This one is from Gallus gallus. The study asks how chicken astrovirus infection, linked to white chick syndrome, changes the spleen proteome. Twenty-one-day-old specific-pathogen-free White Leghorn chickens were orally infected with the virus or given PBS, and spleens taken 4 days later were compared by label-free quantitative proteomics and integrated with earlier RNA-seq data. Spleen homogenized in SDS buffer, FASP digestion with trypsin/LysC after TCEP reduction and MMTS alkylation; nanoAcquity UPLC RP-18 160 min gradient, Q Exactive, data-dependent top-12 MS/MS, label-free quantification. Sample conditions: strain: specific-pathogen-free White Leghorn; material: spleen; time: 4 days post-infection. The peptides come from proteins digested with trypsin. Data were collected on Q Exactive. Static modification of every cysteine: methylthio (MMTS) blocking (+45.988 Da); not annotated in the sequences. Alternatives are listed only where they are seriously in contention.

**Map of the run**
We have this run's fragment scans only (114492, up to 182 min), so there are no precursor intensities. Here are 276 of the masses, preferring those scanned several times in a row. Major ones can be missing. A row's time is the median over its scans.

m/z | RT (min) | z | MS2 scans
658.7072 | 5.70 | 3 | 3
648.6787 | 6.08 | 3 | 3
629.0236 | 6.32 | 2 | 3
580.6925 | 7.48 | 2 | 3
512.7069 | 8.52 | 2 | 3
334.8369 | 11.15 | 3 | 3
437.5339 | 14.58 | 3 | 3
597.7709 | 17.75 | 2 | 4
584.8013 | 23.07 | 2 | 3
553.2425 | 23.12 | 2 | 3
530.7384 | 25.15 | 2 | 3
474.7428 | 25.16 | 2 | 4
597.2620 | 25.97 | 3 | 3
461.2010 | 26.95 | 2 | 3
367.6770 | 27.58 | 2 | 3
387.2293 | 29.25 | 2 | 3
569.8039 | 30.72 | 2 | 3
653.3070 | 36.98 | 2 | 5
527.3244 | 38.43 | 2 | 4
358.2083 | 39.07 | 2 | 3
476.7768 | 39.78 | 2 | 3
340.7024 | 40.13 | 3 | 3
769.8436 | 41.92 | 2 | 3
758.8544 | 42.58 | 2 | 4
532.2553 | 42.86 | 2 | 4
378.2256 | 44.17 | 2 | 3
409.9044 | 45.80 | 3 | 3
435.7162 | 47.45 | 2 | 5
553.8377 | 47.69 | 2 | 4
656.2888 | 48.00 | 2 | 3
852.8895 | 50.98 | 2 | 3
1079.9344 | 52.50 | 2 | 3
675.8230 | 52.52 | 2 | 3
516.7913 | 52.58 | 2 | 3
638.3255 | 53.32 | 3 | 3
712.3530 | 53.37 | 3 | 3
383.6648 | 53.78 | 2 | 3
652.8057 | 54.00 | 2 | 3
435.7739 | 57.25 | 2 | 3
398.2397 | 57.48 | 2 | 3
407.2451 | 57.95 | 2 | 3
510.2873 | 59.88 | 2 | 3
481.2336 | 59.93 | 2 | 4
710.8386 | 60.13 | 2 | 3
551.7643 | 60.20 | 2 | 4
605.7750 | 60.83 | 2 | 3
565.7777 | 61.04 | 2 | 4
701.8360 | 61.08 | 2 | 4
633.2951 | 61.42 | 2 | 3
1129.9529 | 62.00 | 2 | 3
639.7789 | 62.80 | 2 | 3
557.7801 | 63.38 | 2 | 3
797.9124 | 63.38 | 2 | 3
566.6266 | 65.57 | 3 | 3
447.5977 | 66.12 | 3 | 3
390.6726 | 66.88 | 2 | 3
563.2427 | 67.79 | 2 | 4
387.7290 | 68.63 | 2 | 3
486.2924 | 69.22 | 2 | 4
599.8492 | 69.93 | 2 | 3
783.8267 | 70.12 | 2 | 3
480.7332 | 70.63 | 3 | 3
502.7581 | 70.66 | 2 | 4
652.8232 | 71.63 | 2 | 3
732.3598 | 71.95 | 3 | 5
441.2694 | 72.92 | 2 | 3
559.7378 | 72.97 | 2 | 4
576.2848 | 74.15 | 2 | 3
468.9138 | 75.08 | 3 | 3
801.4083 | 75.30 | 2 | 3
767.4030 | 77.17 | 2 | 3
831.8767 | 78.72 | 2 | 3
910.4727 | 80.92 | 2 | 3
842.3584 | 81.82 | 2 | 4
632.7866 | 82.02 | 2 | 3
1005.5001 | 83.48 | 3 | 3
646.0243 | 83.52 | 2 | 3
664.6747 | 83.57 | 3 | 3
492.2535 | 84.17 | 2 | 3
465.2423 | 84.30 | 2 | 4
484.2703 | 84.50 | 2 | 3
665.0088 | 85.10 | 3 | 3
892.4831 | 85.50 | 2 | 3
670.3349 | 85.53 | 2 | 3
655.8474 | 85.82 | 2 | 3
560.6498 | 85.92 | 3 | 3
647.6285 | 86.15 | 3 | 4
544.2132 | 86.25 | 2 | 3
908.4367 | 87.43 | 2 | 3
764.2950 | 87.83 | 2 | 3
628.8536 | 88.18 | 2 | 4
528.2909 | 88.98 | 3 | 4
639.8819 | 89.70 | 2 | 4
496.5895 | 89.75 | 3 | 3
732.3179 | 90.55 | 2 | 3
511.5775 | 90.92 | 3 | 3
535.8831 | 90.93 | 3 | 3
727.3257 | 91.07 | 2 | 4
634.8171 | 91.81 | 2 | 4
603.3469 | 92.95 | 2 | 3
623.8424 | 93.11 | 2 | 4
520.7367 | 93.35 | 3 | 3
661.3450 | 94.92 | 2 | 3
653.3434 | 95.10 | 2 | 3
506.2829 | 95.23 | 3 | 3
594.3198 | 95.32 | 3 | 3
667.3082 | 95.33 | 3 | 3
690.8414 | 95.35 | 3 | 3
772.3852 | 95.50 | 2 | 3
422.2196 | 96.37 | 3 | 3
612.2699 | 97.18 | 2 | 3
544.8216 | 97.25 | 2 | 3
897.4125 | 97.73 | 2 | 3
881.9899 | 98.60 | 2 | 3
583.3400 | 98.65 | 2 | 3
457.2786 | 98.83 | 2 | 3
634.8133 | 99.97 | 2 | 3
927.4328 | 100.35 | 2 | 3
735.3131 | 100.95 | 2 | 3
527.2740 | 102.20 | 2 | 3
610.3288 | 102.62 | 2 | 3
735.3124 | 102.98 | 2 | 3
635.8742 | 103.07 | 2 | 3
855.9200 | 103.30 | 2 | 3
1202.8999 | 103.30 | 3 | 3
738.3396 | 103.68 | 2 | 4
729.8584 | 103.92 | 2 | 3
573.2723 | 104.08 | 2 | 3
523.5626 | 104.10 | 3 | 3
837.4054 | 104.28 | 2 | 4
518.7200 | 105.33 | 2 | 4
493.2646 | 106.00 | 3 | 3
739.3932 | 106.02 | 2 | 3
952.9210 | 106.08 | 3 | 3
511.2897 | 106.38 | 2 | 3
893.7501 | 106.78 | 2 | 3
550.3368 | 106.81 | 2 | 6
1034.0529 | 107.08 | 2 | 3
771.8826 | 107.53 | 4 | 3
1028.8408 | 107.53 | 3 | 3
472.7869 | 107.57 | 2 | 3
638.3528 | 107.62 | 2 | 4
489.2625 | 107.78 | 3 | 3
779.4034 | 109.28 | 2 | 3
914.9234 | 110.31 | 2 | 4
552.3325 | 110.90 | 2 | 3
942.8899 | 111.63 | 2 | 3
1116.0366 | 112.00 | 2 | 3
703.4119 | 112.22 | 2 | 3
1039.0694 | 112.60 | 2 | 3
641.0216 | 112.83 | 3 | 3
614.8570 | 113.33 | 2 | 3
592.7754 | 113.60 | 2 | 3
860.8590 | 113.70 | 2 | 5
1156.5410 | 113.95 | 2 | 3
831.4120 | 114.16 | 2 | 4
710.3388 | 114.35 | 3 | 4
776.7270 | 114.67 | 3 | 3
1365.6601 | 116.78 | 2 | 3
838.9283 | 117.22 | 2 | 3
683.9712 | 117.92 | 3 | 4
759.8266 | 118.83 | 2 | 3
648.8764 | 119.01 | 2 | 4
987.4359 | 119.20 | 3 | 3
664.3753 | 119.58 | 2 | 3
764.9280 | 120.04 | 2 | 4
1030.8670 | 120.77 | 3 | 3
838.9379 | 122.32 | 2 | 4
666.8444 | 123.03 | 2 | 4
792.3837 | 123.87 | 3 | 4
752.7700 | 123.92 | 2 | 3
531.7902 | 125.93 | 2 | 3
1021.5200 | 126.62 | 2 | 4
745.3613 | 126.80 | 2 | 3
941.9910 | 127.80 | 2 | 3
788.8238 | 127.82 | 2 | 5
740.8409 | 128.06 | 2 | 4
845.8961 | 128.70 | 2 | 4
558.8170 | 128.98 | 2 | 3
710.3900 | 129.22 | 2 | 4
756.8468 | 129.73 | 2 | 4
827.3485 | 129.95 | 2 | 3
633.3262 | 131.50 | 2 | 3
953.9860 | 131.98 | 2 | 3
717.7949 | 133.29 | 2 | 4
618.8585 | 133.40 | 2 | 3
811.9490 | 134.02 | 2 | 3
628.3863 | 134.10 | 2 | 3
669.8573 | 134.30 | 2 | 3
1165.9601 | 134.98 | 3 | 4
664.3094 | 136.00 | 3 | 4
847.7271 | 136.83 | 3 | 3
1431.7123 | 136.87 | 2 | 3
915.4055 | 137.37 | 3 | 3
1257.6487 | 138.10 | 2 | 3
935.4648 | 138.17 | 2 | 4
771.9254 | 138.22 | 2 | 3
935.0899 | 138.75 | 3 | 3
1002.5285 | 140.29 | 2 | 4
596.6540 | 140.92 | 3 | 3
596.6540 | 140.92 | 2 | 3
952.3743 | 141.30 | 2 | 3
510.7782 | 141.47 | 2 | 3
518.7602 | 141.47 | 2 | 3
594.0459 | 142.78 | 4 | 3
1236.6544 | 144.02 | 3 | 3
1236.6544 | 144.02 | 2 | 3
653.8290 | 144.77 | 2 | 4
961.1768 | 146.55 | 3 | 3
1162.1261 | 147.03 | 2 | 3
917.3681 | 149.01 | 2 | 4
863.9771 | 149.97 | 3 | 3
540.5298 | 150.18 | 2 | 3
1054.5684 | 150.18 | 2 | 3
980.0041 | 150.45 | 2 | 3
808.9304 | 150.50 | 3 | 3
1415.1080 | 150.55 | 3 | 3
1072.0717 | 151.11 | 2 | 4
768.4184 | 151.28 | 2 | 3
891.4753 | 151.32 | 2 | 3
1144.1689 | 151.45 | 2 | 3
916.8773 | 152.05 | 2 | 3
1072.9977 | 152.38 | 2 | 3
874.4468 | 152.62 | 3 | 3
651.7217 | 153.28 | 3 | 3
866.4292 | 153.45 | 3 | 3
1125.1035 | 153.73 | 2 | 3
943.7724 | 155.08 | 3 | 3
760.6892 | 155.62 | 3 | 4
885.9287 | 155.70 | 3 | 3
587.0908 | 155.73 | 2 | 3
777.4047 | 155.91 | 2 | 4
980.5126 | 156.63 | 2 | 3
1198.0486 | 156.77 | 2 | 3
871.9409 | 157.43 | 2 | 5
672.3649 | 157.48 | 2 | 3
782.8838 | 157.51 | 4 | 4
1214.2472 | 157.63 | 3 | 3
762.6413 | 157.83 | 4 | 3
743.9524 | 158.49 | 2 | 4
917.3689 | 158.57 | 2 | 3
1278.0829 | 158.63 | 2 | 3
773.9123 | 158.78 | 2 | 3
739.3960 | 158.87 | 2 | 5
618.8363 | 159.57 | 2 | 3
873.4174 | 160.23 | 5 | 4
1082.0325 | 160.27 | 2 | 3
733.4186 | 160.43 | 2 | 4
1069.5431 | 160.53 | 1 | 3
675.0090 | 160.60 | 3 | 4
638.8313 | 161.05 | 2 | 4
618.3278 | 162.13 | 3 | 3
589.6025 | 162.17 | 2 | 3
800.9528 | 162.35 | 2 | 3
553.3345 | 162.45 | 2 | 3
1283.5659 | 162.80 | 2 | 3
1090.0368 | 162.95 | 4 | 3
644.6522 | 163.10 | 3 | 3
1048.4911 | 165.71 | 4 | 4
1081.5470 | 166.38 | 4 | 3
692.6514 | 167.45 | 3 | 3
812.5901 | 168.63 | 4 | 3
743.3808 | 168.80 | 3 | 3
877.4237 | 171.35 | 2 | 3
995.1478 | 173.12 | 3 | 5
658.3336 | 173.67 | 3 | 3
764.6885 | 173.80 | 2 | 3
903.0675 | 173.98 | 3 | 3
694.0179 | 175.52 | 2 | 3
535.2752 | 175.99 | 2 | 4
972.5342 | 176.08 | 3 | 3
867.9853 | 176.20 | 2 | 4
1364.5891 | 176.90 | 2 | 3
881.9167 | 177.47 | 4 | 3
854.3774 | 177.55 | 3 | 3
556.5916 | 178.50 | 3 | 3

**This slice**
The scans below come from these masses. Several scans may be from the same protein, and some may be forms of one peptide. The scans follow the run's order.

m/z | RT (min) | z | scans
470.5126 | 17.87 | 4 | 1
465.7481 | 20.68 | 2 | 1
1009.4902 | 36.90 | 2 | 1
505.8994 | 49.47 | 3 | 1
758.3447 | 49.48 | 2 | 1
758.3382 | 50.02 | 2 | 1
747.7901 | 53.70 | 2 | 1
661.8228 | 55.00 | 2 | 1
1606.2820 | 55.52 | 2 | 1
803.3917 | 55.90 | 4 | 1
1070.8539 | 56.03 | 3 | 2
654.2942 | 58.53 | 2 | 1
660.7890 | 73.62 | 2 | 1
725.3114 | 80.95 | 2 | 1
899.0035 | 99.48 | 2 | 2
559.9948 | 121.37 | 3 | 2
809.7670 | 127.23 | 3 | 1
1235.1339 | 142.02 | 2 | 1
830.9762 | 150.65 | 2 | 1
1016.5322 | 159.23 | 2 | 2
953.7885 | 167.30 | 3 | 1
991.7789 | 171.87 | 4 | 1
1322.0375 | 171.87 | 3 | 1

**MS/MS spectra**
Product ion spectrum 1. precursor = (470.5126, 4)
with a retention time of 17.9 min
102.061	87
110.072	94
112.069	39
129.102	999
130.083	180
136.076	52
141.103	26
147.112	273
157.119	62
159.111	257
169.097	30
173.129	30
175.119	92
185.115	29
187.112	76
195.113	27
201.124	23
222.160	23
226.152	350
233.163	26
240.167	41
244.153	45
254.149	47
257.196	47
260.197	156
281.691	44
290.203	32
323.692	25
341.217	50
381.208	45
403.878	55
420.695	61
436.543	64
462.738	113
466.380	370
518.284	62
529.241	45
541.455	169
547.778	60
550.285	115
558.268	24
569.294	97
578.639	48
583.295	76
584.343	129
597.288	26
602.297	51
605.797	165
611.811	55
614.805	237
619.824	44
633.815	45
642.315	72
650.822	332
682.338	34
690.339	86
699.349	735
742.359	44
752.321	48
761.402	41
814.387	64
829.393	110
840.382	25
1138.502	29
Leading candidate: KKPKPPAQNEDKEELK - secure
Protein: Zinc finger MYND-type containing 8 (ZMYND8, A0A8V1A2C7)
Fragment assignments:
129.102 → b2++
141.103 → internal-PA-CO
147.112 → y1+
169.097 → internal-PA
195.113 → internal-PP
226.152 → b6+++
233.163 → b4-NH3++
240.167 → b2-NH3+
257.196 → b2+
260.197 → y2+
281.691 → b5-NH3++
290.203 → b5++
323.692 → y5++
381.208 → y6++
518.284 → y4+
558.268 → y9-NH3++
602.297 → y10++
642.315 → y11-NH3++
650.822 → y11++
690.339 → y12-H2O++
699.349 → y12++
761.402 → y6+

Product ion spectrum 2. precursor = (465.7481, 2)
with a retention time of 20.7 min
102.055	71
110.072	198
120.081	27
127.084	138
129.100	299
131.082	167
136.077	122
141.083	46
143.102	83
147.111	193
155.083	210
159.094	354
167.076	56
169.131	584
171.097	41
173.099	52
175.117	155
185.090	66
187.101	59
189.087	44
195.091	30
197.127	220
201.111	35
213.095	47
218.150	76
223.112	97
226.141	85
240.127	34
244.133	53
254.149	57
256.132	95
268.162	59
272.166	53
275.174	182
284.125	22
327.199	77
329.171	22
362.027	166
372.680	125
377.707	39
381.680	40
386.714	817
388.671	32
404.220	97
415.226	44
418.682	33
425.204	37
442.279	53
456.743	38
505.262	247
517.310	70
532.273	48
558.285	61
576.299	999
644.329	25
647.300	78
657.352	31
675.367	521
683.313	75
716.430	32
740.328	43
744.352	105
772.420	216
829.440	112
Leading candidate: TGPVATEGAK - secure
Protein: Adenylyl cyclase-associated protein (CAP1, A0A1D5Q032)
Fragment assignments:
102.055 → Imm-E
131.082 → a2+
147.111 → y1+
155.083 → internal-GP
197.127 → internal-PV
218.150 → y2+
244.133 → y5-H2O++
254.149 → internal-GPV
256.132 → b3+
275.174 → y3+
377.707 → y8-H2O++
386.714 → y8++
415.226 → y9++
456.743 → precursor-H2O++
505.262 → y5+
558.285 → y6-H2O+
576.299 → y6+
657.352 → y7-H2O+
675.367 → y7+
772.420 → y8+
829.440 → y9+

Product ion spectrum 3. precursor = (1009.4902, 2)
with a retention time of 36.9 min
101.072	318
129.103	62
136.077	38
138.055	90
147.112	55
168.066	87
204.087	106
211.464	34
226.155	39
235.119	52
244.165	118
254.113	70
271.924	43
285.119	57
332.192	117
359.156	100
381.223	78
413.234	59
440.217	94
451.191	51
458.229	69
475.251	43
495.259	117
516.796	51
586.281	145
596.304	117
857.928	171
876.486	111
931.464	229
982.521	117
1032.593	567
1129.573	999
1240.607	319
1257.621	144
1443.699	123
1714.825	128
Leading candidate: SSQPSSSVQPTPTETASTPK selected as M+1 - probable
Protein: Zinc finger MYND-type containing 8 (ZMYND8, A0A8V1A2C7)
Fragment assignments:
101.072 → Imm-Q
129.103 → y1-H2O+
147.112 → y1+
226.155 → y2-H2O+
244.165 → y2+
285.119 → b3-H2O+
359.156 → internal-PSSS
586.281 → internal-PSSSVQ
857.928 → y17++
931.464 → y9+
1129.573 → y11+
1240.607 → y12-NH3+
1257.621 → y12+
1714.825 → y17+

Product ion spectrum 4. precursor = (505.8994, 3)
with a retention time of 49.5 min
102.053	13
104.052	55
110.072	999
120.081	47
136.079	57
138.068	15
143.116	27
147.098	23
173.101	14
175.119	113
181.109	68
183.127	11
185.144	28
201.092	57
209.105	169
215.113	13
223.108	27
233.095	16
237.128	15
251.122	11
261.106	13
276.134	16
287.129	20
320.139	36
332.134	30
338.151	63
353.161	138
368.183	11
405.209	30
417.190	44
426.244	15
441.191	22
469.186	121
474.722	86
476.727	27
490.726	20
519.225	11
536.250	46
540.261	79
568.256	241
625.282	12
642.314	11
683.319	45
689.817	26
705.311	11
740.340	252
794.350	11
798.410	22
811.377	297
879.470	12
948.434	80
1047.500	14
Leading candidate: HAEMVHAGFMTER - secure
Protein: Adenylyl cyclase-associated protein (CAP1, A0A1D5Q032)
Fragment assignments:
102.053 → Imm-E
104.052 → Imm-M
110.072 → Imm-H
120.081 → Imm-F
175.119 → y1+
181.109 → a2+
209.105 → b2+
233.095 → internal-MT
276.134 → internal-AGF
320.139 → b3-H2O+
353.161 → b6++
405.209 → y3+
417.190 → b8++
441.191 → a4+
469.186 → b4+
474.722 → y8++
490.726 → b9++
519.225 → y4-NH3+
536.250 → y4+
540.261 → a5+
568.256 → b5+
683.319 → y5+
689.817 → y12++
705.311 → b6+
740.340 → y6+
794.350 → y7-NH3+
811.377 → y7+
948.434 → y8+
1047.500 → y9+

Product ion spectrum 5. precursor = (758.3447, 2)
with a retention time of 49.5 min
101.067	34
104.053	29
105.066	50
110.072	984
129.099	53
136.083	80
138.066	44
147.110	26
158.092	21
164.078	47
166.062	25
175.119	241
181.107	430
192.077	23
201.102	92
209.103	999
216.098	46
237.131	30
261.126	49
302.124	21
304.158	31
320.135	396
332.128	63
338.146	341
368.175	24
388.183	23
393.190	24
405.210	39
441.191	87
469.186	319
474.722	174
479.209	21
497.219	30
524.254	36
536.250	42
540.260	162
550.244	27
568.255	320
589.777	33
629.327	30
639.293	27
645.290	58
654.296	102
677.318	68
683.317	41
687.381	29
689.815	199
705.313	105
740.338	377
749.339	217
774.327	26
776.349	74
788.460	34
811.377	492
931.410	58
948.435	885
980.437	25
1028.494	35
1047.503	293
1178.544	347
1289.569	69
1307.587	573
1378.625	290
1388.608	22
Same neutral mass as scan 4, in a different charge state and at about the same time. Recurring here: that scan's y4+, y5+, y6+, y7+, y8+, y8++, y9+ and y12++.
Leading candidate: HAEMVHAGFMTER - secure
Protein: Adenylyl cyclase-associated protein (CAP1, A0A1D5Q032)
Fragment assignments:
104.053 → Imm-M
110.072 → Imm-H
158.092 → y1-NH3+
175.119 → y1+
181.107 → a2+
209.103 → b2+
304.158 → y2+
320.135 → b3-H2O+
332.128 → internal-AEM
338.146 → b3+
368.175 → internal-MVH
388.183 → y3-NH3+
405.210 → y3+
441.191 → a4+
469.186 → b4+
474.722 → y8++
497.219 → internal-EMVH
524.254 → y9++
536.250 → y4+
540.260 → a5+
550.244 → b5-H2O+
568.255 → b5+
589.777 → y10++
645.290 → y11-H2O++
654.296 → y11++
677.318 → a6+
683.317 → y5+
689.815 → y12++
705.313 → b6+
740.338 → y6+
749.339 → precursor-H2O++
776.349 → b7+
811.377 → y7+
931.410 → y8-NH3+
948.435 → y8+
980.437 → b9+
1047.503 → y9+
1178.544 → y10+
1289.569 → y11-H2O+
1307.587 → y11+
1378.625 → y12+

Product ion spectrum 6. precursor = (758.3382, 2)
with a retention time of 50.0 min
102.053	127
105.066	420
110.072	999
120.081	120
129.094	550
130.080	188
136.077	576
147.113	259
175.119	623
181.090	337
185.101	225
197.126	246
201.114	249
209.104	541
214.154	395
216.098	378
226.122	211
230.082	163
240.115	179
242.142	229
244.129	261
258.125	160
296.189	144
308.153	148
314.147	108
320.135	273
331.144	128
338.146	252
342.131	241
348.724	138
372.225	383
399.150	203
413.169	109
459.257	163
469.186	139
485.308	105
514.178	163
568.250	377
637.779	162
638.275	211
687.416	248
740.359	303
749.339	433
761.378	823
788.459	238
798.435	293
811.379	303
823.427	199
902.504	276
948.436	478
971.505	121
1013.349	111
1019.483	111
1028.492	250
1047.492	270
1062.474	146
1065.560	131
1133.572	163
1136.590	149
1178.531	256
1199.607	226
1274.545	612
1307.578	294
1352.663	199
Same precursor as scan 5. Recurring here: that scan's b4+, b5+, y1+, y7+, y8+, y9+, y10+ and y11+.
Leading candidate: HAEMVHAGFMTER - probable
Protein: Adenylyl cyclase-associated protein (CAP1, A0A1D5Q032)
Fragment assignments:
110.072 → Imm-H
120.081 → Imm-F
175.119 → y1+
209.104 → b2+
320.135 → b3-H2O+
338.146 → b3+
469.186 → b4+
568.250 → b5+
749.339 → precursor-H2O++
811.379 → y7+
948.436 → y8+
1047.492 → y9+
1178.531 → y10+
1307.578 → y11+

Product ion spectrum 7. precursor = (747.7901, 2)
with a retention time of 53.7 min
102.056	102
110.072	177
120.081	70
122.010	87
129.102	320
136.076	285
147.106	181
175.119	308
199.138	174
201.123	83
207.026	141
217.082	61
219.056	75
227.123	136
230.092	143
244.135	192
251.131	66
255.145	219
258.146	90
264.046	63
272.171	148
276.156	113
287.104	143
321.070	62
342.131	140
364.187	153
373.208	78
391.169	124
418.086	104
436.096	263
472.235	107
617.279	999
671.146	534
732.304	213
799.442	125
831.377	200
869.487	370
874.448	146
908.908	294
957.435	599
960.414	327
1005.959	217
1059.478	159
Leading candidate: CGGGDVEVDPEDEK - secure
Protein: Bystin like (BYSL, A0A8V1A650)
Fragment assignments:
102.056 → Imm-E
122.010 → a1+
129.102 → y1-H2O+
207.026 → b2+
258.146 → y2-H2O+
264.046 → b3+
276.156 → y2+
321.070 → b4+
342.131 → internal-DPE
418.086 → b5-H2O+
436.096 → b5+
617.279 → y5+
732.304 → y6+
831.377 → y7+
960.414 → y8+
1059.478 → y9+

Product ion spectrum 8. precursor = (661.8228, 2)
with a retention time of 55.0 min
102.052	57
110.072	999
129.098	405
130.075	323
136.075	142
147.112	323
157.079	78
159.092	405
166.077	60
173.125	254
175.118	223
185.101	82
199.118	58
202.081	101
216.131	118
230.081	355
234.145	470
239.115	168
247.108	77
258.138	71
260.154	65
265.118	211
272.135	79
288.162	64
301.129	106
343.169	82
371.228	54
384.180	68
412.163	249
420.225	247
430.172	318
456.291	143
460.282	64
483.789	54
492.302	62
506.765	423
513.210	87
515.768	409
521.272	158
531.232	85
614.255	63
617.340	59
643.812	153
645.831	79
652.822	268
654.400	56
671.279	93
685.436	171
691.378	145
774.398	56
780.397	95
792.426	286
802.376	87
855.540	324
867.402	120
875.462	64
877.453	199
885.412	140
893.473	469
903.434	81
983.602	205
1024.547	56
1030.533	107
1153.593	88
Leading candidate: EYHTTGLTWSK - secure
Protein: Adenylyl cyclase-associated protein (CAP1, A0A1D5Q032)
Fragment assignments:
110.072 → Imm-H
136.075 → Imm-Y
147.112 → y1+
159.092 → Imm-W
234.145 → y2+
239.115 → internal-HT
265.118 → a2+
301.129 → internal-YH
412.163 → b3-H2O+
420.225 → y3+
430.172 → b3+
506.765 → y9-H2O++
513.210 → b4-H2O+
515.768 → y9++
521.272 → y4+
614.255 → b5-H2O+
652.822 → precursor-H2O++
671.279 → b6-H2O+
691.378 → y6+
792.426 → y7+
802.376 → b7+
875.462 → y8-H2O+
885.412 → b8-H2O+
893.473 → y8+
1030.533 → y9+

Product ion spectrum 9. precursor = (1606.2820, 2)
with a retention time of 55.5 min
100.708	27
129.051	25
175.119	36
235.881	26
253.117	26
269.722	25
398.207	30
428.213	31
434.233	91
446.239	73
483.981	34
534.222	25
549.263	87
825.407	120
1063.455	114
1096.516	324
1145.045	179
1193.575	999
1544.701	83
Leading candidate: APSTAPTGAAPPPPGPPPPPAPSHPSSGADDSATR selected as M+1 - uncertain
Protein: Adenylyl cyclase-associated protein (CAP1, A0A1D5Q032), if the peptide is right
Fragment assignments:
175.119 → y1+
428.213 → b5+
434.233 → y4+
446.239 → internal-PPPPG
549.263 → y5+
825.407 → b10+
1063.455 → y11+
1096.516 → y23++
1145.045 → y24++
1193.575 → y25++

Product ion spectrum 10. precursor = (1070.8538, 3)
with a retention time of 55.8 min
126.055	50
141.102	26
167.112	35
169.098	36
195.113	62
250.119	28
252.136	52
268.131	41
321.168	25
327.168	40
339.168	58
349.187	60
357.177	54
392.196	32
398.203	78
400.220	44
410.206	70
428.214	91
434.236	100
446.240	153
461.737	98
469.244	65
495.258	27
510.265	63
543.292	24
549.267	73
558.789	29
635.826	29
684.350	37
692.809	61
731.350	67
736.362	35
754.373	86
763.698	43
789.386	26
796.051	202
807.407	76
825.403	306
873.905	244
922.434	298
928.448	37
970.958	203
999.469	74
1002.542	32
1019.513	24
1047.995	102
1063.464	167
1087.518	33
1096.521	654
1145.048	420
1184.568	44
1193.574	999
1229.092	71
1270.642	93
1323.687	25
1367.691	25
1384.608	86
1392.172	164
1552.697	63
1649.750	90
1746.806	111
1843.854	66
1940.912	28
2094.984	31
Leading candidate: APSTAPTGAAPPPPGPPPPPAPSHPSSGADDSATR - probable
Protein: Adenylyl cyclase-associated protein (CAP1, A0A1D5Q032)
Fragment assignments:
141.102 → a2+
169.098 → b2+
195.113 → internal-PP
252.136 → internal-PPG
327.168 → internal-APTG
339.168 → b4-H2O+
349.187 → internal-PPPG
357.177 → b4+
398.203 → internal-PTGAA
400.220 → a5+
410.206 → b5-H2O+
428.214 → b5+
434.236 → y4+
446.240 → internal-PPPPG
495.258 → internal-PTGAAP
543.292 → internal-PPPPGP
549.267 → y5+
692.809 → y14++
736.362 → b9-H2O+
754.373 → b9+
825.403 → b10+
873.905 → y18++
922.434 → y19++
970.958 → y20++
999.469 → y21++
1019.513 → b12+
1047.995 → y22++
1063.464 → y11+
1087.518 → y23-H2O++
1096.521 → y23++
1145.048 → y24++
1184.568 → y25-H2O++
1193.574 → y25++
1229.092 → y26++
1270.642 → b15+
1367.691 → b16+
1384.608 → y14+
1392.172 → y30++
1552.697 → y16+
1649.750 → y17+
1746.806 → y18+
1843.854 → y19+
1940.912 → y20+
2094.984 → y22+

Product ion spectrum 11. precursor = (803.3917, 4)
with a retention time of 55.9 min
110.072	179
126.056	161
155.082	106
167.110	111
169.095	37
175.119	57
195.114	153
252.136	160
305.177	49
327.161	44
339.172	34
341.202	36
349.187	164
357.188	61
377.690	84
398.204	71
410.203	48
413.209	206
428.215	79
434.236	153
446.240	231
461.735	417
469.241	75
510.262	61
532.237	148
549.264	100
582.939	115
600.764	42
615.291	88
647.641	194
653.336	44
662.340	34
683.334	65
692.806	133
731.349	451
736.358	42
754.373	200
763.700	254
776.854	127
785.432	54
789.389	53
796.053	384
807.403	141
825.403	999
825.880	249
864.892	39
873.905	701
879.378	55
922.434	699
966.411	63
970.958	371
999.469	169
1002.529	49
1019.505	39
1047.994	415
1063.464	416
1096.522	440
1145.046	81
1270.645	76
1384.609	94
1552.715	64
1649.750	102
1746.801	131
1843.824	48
Same neutral mass as scan 10, in a different charge state and at about the same time. The peaks in common include that scan's y18+, y18++, y19++, y20++, y21++, y22++, y23++ and y24++.
Leading candidate: APSTAPTGAAPPPPGPPPPPAPSHPSSGADDSATR - probable
Protein: Adenylyl cyclase-associated protein (CAP1, A0A1D5Q032)
Fragment assignments:
110.072 → Imm-H
155.082 → internal-PG
169.095 → b2+
175.119 → y1+
195.114 → internal-PP
252.136 → internal-PPG
349.187 → internal-PPPG
398.204 → internal-PTGAA
410.203 → b5-H2O+
428.215 → b5+
434.236 → y4+
446.240 → internal-PPPPG
532.237 → y11++
549.264 → y5+
582.939 → y18+++
600.764 → y12++
615.291 → y19+++
647.641 → y20+++
683.334 → b8+
692.806 → y14++
731.349 → y23+++
736.358 → b9-H2O+
754.373 → b9+
763.700 → y24+++
776.854 → y16++
796.053 → y25+++
807.403 → b10-H2O+
825.403 → b10+
864.892 → y18-H2O++
873.905 → y18++
879.378 → y9+
922.434 → y19++
966.411 → y10+
970.958 → y20++
999.469 → y21++
1047.994 → y22++
1063.464 → y11+
1096.522 → y23++
1145.046 → y24++
1270.645 → b15+
1384.609 → y14+
1649.750 → y17+
1746.801 → y18+

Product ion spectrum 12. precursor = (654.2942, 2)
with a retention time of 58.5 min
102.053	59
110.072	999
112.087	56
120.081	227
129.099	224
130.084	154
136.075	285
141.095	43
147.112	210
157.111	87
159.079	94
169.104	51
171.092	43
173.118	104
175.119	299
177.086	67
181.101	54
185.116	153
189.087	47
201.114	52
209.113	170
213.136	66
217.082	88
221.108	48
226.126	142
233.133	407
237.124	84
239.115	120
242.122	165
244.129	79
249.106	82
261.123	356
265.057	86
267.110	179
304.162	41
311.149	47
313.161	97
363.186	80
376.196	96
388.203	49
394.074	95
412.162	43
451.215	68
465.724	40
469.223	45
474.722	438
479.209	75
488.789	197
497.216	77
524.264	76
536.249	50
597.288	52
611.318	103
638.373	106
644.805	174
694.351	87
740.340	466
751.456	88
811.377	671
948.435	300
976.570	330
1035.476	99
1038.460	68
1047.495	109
Compared with scan 6, the neutral mass is about 208.09 Da lighter. Shared peaks include that scan's y1+, y7+, y8+ and y9+.
Leading candidate: EMVHAGFMTER - secure
Protein: Adenylyl cyclase-associated protein (CAP1, A0A1D5Q032)
Fragment assignments:
102.053 → a1+
110.072 → Imm-H
112.087 → Imm-R-NH3
120.081 → Imm-F
175.119 → y1+
304.162 → y2+
469.223 → a4+
474.722 → y8++
479.209 → b4-H2O+
497.216 → b4+
536.249 → y4+
740.340 → y6+
811.377 → y7+
948.435 → y8+
1047.495 → y9+

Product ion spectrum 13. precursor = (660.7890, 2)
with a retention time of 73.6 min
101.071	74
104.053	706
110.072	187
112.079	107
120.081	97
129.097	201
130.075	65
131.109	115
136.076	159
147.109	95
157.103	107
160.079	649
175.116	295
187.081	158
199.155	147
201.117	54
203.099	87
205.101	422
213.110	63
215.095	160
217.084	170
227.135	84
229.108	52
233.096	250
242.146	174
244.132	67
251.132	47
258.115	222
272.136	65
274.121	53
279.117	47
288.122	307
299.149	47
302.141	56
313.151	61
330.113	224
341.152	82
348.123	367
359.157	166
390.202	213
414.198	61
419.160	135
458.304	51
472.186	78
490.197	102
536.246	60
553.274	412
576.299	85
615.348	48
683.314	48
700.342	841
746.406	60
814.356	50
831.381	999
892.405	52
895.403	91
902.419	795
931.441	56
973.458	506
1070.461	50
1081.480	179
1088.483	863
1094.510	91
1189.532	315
Leading candidate: MTDAAMFYTNR - secure
Protein: Adenylyl cyclase-associated protein (CAP1, A0A1D5Q032)
Fragment assignments:
104.053 → Imm-M
120.081 → Imm-F
136.076 → Imm-Y
205.101 → a2+
217.084 → internal-TD
233.096 → b2+
272.136 → y2-NH3+
274.121 → internal-AAM
279.117 → internal-MF
330.113 → b3-H2O+
348.123 → b3+
359.157 → internal-TDAA
419.160 → b4+
472.186 → b5-H2O+
490.197 → b5+
536.246 → y4-NH3+
553.274 → y4+
683.314 → y5-NH3+
700.342 → y5+
814.356 → y6-NH3+
831.381 → y6+
902.419 → y7+
973.458 → y8+
1088.483 → y9+
1189.532 → y10+

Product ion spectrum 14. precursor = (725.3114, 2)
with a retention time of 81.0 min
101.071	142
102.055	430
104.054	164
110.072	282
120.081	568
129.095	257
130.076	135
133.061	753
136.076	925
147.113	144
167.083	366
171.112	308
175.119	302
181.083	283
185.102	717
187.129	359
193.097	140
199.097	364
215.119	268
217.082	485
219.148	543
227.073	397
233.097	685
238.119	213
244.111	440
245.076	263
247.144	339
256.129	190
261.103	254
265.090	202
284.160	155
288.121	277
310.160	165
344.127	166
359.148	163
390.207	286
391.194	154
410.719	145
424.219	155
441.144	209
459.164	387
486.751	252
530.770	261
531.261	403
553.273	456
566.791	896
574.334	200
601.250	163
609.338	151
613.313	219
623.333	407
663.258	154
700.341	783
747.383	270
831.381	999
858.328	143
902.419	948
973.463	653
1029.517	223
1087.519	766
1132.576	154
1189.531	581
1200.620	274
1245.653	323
Relative to scan 13, the neutral mass is about 129.04 Da heavier. The peaks in common include scan 13's y4+, y5+, y6+, y7+, y8+ and y10+.
Leading candidate: EMTDAAMFYTNR - secure
Protein: Adenylyl cyclase-associated protein (CAP1, A0A1D5Q032)
Fragment assignments:
102.055 → a1+
104.054 → Imm-M
120.081 → Imm-F
136.076 → Imm-Y
175.119 → y1+
233.097 → a2+
288.121 → internal-TDA
344.127 → b3-H2O+
390.207 → y3+
553.273 → y4+
700.341 → y5+
831.381 → y6+
902.419 → y7+
973.463 → y8+
1189.531 → y10+

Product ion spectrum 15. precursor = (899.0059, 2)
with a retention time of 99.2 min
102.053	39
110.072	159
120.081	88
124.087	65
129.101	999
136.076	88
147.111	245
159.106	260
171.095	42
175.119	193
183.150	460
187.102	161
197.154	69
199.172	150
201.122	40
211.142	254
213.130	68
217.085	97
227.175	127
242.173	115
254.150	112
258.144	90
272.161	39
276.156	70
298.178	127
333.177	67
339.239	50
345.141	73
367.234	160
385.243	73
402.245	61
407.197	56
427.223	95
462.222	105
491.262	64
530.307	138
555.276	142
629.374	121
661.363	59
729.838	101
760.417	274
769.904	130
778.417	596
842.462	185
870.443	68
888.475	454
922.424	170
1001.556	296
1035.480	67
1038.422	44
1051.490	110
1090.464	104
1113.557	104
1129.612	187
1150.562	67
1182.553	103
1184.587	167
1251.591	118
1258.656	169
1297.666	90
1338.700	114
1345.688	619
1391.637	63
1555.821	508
Leading candidate: LKPISEQIQMVQNLR - secure
Protein: Adenylyl cyclase-associated protein (CAP1, A0A1D5Q032)
Fragment assignments:
175.119 → y1+
298.178 → internal-PIS
339.239 → b3+
345.141 → internal-SEQ
402.245 → y3+
530.307 → y4+
555.276 → internal-PISEQ
629.374 → y5+
760.417 → y6+
769.904 → y13-NH3++
778.417 → y13++
842.462 → y14++
888.475 → y7+
1001.556 → y8+
1129.612 → y9+
1258.656 → y10+
1345.688 → y11+
1555.821 → y13+

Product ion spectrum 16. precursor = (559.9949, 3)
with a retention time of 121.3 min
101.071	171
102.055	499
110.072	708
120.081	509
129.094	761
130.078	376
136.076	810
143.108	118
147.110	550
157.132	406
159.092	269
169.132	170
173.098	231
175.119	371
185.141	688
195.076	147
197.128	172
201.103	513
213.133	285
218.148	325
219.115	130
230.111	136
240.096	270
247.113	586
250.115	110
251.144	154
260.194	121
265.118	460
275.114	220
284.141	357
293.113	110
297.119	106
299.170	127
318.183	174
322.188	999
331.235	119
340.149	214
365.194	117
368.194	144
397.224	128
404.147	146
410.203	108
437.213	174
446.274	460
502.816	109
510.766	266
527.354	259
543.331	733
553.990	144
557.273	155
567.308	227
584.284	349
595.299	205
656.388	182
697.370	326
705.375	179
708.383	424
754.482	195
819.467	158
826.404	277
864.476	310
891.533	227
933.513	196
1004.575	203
Leading candidate: QEVAFVLHNLPVIAK - secure
Protein: selenide, water dikinase (SEPHS3, A0A8V0WZH9)
Fragment assignments:
101.071 → a1+
102.055 → Imm-E
110.072 → Imm-H
120.081 → Imm-F
147.110 → y1+
218.148 → y2+
230.111 → a2+
240.096 → b2-H2O+
318.183 → internal-VAF
331.235 → y3+
340.149 → b3-NH3+
365.194 → internal-LHN
410.203 → b4-H2O+
446.274 → y8++
502.816 → y9++
510.766 → b9-H2O++
527.354 → y5+
553.990 → precursor-H2O+++
557.273 → b5-H2O+
567.308 → b10-H2O++
754.482 → y7+
891.533 → y8+

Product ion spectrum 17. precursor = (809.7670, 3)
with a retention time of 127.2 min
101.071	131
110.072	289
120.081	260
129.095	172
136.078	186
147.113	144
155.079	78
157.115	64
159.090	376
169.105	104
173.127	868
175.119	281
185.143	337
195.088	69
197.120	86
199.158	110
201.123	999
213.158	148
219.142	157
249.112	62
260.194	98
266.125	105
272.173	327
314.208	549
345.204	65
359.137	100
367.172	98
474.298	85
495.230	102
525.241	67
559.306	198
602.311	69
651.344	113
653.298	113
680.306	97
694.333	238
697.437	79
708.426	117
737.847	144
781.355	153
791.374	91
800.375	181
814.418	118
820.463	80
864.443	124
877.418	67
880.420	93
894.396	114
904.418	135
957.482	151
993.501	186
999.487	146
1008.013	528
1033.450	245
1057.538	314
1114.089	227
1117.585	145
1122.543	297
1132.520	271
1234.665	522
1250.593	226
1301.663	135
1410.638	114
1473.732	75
Leading candidate: SLLVTASQHQQPSENVFSTLLK - probable
Protein: Adenylyl cyclase-associated protein (CAP1, A0A1D5Q032)
Fragment assignments:
101.071 → Imm-Q
110.072 → Imm-H
120.081 → Imm-F
147.113 → y1+
173.127 → a2+
201.123 → b2+
213.158 → internal-LV
260.194 → y2+
266.125 → internal-QH
314.208 → b3+
708.426 → y6+
814.418 → y14++
957.482 → y17++
999.487 → y18-NH3++
1008.013 → y18++
1057.538 → y19++
1114.089 → y20++
1234.665 → y11+
1473.732 → y13-NH3+

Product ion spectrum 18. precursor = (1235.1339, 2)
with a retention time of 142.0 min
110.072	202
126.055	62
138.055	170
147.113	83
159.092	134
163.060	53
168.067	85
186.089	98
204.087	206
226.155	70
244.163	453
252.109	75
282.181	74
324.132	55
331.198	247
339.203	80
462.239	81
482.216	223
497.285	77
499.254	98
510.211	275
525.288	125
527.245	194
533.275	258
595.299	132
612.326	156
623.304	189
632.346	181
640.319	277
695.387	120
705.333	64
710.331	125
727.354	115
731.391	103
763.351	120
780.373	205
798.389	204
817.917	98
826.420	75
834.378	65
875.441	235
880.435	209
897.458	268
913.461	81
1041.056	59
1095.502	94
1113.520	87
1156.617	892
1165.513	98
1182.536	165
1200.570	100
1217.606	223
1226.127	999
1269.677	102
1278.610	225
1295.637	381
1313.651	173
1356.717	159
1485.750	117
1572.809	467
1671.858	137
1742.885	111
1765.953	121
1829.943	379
Leading candidate: QFNHLSAVSESIPALGWVAMSPK - secure
Protein: Adenylyl cyclase-associated protein (CAP1, A0A1D5Q032)
Fragment assignments:
110.072 → Imm-H
147.113 → y1+
159.092 → Imm-W
226.155 → y2-H2O+
244.163 → y2+
252.109 → internal-NH
282.181 → internal-IPA
331.198 → y3+
339.203 → internal-PALG
462.239 → y4+
510.211 → b4-NH3+
527.245 → b4+
533.275 → y5+
612.326 → a5+
623.304 → b5-NH3+
632.346 → y6+
640.319 → b5+
710.331 → b6-NH3+
727.354 → b6+
780.373 → b7-H2O+
798.389 → b7+
817.917 → b16-NH3++
826.420 → b16++
875.441 → y8+
880.435 → b8-NH3+
897.458 → b8+
1095.502 → b10-H2O+
1113.520 → b10+
1156.617 → y11+
1182.536 → b11-H2O+
1200.570 → b11+
1226.127 → precursor-H2O++
1269.677 → y12+
1295.637 → b12-H2O+
1313.651 → b12+
1356.717 → y13+
1485.750 → y14+
1572.809 → y15+
1671.858 → y16+
1742.885 → y17+
1829.943 → y18+

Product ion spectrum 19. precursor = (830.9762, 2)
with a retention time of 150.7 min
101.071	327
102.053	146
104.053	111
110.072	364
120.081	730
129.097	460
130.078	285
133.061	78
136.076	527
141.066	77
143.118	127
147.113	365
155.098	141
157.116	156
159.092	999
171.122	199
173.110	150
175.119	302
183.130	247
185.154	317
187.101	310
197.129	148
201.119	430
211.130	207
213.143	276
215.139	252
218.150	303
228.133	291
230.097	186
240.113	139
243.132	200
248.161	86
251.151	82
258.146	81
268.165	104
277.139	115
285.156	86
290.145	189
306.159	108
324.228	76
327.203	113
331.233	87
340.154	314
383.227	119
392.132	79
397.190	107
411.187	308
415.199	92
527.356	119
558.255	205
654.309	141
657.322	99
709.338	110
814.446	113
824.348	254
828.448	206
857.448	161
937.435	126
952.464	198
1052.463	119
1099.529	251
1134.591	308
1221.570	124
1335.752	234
Compared with scan 16, the neutral mass is about 17.03 Da lighter. Shared peaks include that scan's y1+, y2+, y3+ and y5+.
Leading candidate: [Gln->pyro-Glu]-QEVAFVLHNLPVIAK - secure
Protein: selenide, water dikinase (SEPHS3, A0A8V0WZH9)
Fragment assignments:
101.071 → Imm-Q
110.072 → Imm-H
120.081 → Imm-F
147.113 → y1+
218.150 → y2+
331.233 → y3+
340.154 → b3+
411.187 → b4+
527.356 → y5+
558.255 → b5+
657.322 → b6+
1134.591 → b10+

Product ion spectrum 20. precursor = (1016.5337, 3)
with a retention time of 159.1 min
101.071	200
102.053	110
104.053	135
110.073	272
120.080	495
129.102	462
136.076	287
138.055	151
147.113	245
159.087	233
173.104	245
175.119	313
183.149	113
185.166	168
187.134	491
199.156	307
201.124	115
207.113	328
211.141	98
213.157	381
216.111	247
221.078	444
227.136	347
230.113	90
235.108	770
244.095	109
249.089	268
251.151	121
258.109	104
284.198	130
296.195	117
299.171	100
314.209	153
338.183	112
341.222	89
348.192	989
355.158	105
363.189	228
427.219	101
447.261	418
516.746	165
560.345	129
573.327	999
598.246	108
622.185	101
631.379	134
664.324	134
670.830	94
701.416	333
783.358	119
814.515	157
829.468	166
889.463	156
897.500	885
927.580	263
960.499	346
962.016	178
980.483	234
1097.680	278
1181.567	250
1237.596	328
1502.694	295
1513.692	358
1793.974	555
Leading candidate: SFLVLASQCQEPQENEVAVLLKPISEK selected as M+2 - secure
Protein: a variant or close relative of Adenylyl cyclase-associated protein (CAP1, A0A1D5Q032)
Fragment assignments:
101.071 → Imm-Q
120.080 → Imm-F
129.102 → y1-H2O+
147.113 → y1+
201.124 → internal-IS
207.113 → a2+
230.113 → internal-QE-CO
235.108 → b2+
244.095 → internal-EN
258.109 → internal-QE
284.198 → internal-VLA
348.192 → b3+
355.158 → internal-QEP
363.189 → y3+
427.219 → internal-PISE
447.261 → b4+
560.345 → b5+
573.327 → y5+
598.246 → internal-PQENE
631.379 → b6+
701.416 → y6+
814.515 → y7+
897.500 → y16++
927.580 → y8+
962.016 → y17++
1097.680 → y10+
1793.974 → y16+

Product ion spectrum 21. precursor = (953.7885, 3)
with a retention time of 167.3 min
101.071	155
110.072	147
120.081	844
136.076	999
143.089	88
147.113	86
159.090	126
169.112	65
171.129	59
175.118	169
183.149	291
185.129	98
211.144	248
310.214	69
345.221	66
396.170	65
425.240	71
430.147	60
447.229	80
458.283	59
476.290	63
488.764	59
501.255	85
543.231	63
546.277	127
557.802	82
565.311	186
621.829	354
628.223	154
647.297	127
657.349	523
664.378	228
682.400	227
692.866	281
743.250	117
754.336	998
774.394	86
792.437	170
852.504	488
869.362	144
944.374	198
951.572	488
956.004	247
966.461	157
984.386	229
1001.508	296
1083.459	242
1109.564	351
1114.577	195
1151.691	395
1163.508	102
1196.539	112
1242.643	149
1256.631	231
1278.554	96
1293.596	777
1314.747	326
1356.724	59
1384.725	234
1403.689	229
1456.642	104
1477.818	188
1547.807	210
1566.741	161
Leading candidate: HGGLSLVQTTDFFYPLVDDPYMMGR - secure
Protein: selenide, water dikinase (SEPHS3, A0A8V0WZH9)
Fragment assignments:
101.071 → Imm-Q
110.072 → Imm-H
120.081 → Imm-F
136.076 → Imm-Y
175.118 → y1+
183.149 → internal-PL-CO
211.144 → internal-PL
310.214 → internal-PLV
425.240 → internal-PLVD
488.764 → b10-H2O++
546.277 → b11-H2O++
565.311 → b6+
647.297 → y11++
664.378 → b7+
754.336 → y6+
792.437 → b8+
869.362 → y7+
984.386 → y8+
1083.459 → y9+
1109.564 → b11+
1196.539 → y10+
1256.631 → b12+
1293.596 → y11+
1403.689 → b13+
1456.642 → y12+
1566.741 → b14+
Another precursor seems to contribute: AALERPFTDLQAAYYSIVGLHSLGLR [z=3] - y3+ 345.221, y6+ 682.400, y8+ 852.504, y9+ 951.572, b9+ 1001.508, y11+ 1151.691, b11+ 1242.643, y12+ 1314.747, b13+ 1384.725, y13+ 1477.818

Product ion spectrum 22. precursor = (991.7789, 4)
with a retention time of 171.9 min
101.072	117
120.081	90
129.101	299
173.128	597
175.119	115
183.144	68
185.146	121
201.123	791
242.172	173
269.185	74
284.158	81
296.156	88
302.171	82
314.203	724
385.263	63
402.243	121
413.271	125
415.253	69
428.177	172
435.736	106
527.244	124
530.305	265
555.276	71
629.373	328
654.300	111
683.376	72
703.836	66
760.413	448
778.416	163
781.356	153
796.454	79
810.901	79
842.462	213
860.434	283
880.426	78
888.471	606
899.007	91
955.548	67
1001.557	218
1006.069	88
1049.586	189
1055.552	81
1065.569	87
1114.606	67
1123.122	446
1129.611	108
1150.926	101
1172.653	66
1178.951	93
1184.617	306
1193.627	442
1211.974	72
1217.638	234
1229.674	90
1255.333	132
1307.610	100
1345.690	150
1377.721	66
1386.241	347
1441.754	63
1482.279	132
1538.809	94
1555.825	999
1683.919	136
Compared with scan 17, the neutral mass is about 1536.81 Da heavier. The peaks in common include that scan's b2+ and b3+. Moved by the same mass: that scan's y1+ to 1683.919 (y14+ here).
Leading candidate: SLLVTASQHQQPSENVFSTLLKPISEQIQMVQNLR - secure
Protein: Adenylyl cyclase-associated protein (CAP1, A0A1D5Q032)
Fragment assignments:
101.072 → Imm-Q
120.081 → Imm-F
173.128 → a2+
175.119 → y1+
201.123 → b2+
284.158 → internal-STL-H2O
302.171 → internal-STL
314.203 → b3+
402.243 → y3+
413.271 → b4+
415.253 → internal-STLL
428.177 → internal-PSEN
527.244 → internal-PSENV
530.305 → y4+
555.276 → internal-PISEQ
629.373 → y5+
760.413 → y6+
778.416 → y13++
810.901 → b15++
842.462 → y14++
860.434 → b16++
888.471 → y7+
899.007 → y15++
955.548 → y16++
1001.557 → y8+
1006.069 → y17++
1049.586 → y18++
1055.552 → y27+++
1065.569 → b10+
1114.606 → y19-NH3++
1123.122 → y19++
1129.611 → y9+
1150.926 → y30+++
1172.653 → y20++
1184.617 → y31+++
1193.627 → b11+
1217.638 → y32+++
1229.674 → y21++
1255.333 → y33+++
1345.690 → y11+
1377.721 → b13+
1386.241 → y24++
1441.754 → y12-NH3+
1482.279 → b27++
1538.809 → b28++
1555.825 → y13+
1683.919 → y14+

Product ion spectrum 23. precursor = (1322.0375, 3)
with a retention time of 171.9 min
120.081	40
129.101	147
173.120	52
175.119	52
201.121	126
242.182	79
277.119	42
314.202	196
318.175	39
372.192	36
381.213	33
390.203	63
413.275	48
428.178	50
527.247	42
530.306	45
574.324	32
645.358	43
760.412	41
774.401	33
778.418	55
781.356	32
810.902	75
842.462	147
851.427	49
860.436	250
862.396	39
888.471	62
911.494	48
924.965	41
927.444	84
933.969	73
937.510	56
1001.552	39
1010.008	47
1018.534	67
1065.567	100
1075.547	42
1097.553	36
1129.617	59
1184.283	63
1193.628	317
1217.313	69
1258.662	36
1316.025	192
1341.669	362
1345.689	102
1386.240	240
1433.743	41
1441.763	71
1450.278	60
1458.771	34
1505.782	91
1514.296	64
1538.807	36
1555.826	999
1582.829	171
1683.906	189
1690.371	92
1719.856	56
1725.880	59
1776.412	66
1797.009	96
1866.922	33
Same neutral mass as scan 22, at another charge and at about the same time. Recurring here: that scan's y8+, y9+, y11+, y13+, y13++, y14+, y14++ and y24++.
Leading candidate: SLLVTASQHQQPSENVFSTLLKPISEQIQMVQNLR - secure
Protein: Adenylyl cyclase-associated protein (CAP1, A0A1D5Q032)
Fragment assignments:
120.081 → Imm-F
175.119 → y1+
201.121 → b2+
372.192 → y6-NH3++
413.275 → b4+
428.178 → internal-PSEN
527.247 → internal-PSENV
530.306 → y4+
760.412 → y6+
778.418 → y13++
810.902 → b15++
842.462 → y14++
851.427 → b16-H2O++
860.436 → b16++
888.471 → y7+
924.965 → b17-H2O++
933.969 → b17++
937.510 → b9+
1001.552 → y8+
1065.567 → b10+
1075.547 → b20-H2O++
1129.617 → y9+
1193.628 → b11+
1258.662 → y10+
1316.025 → precursor-H2O+++
1345.689 → y11+
1386.240 → y24++
1450.278 → y25++
1458.771 → y12+
1505.782 → y26-NH3++
1514.296 → y26++
1538.807 → b28++
1555.826 → y13+
1582.829 → y27++
1683.906 → y14+
1690.371 → y29++
1719.856 → b16+
1725.880 → y30++
1776.412 → y31++
1797.009 → y15+
1866.922 → b17+

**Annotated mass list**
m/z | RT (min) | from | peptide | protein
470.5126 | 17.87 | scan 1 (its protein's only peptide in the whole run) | KKPKPPAQNEDKEELK | ZMYND8 (rests on one peptide)
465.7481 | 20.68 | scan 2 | TGPVATEGAK | CAP1
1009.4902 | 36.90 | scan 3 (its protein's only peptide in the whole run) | SSQPSSSVQPTPTETASTPK selected as M+1 | ZMYND8 (rests on one peptide)
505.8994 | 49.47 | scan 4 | HAEMVHAGFMTER | CAP1
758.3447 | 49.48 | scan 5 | HAEMVHAGFMTER | CAP1
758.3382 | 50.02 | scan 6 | HAEMVHAGFMTER | CAP1
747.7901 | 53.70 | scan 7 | CGGGDVEVDPEDEK | BYSL
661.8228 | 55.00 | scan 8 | EYHTTGLTWSK | CAP1
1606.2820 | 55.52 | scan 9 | APSTAPTGAAPPPPGPPPPPAPSHPSSGADDSATR selected as M+1 (uncertain) | CAP1, if the peptide is right
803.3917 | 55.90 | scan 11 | APSTAPTGAAPPPPGPPPPPAPSHPSSGADDSATR | CAP1
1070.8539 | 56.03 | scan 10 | APSTAPTGAAPPPPGPPPPPAPSHPSSGADDSATR | CAP1
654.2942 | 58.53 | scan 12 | EMVHAGFMTER | CAP1
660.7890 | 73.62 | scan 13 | MTDAAMFYTNR | CAP1
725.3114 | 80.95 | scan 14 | EMTDAAMFYTNR | CAP1
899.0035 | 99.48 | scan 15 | LKPISEQIQMVQNLR | CAP1
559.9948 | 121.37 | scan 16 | QEVAFVLHNLPVIAK | SEPHS3
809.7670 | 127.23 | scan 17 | SLLVTASQHQQPSENVFSTLLK | CAP1
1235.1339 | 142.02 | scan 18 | QFNHLSAVSESIPALGWVAMSPK | CAP1
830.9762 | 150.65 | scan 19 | [Gln->pyro-Glu]-QEVAFVLHNLPVIAK | SEPHS3
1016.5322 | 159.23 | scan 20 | SFLVLASQCQEPQENEVAVLLKPISEK selected as M+2 | a variant or close relative of CAP1
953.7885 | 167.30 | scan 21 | HGGLSLVQTTDFFYPLVDDPYMMGR | SEPHS3
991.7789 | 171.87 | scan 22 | SLLVTASQHQQPSENVFSTLLKPISEQIQMVQNLR | CAP1
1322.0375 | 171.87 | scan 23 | SLLVTASQHQQPSENVFSTLLKPISEQIQMVQNLR | CAP1

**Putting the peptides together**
- Scans 1 and 3: 2 peptides of Zinc finger MYND-type containing 8 (ZMYND8, A0A8V1A2C7). These scans cover residues 658-673 and 1106-1125 of its 1202 residues.
- Scans 2, 4, 5, 6, 8, 10, 11, 12, 13, 14, 15, 17, 18, 20, 22 and 23: 12 peptides of Adenylyl cyclase-associated protein (CAP1, A0A1D5Q032) or of its close relatives. Scan 9 may belong here too.
- Scans 16, 19 and 21: 2 peptides of selenide, water dikinase (SEPHS3, A0A8V0WZH9). These scans cover residues 121-145 and 328-342 of its 442 residues.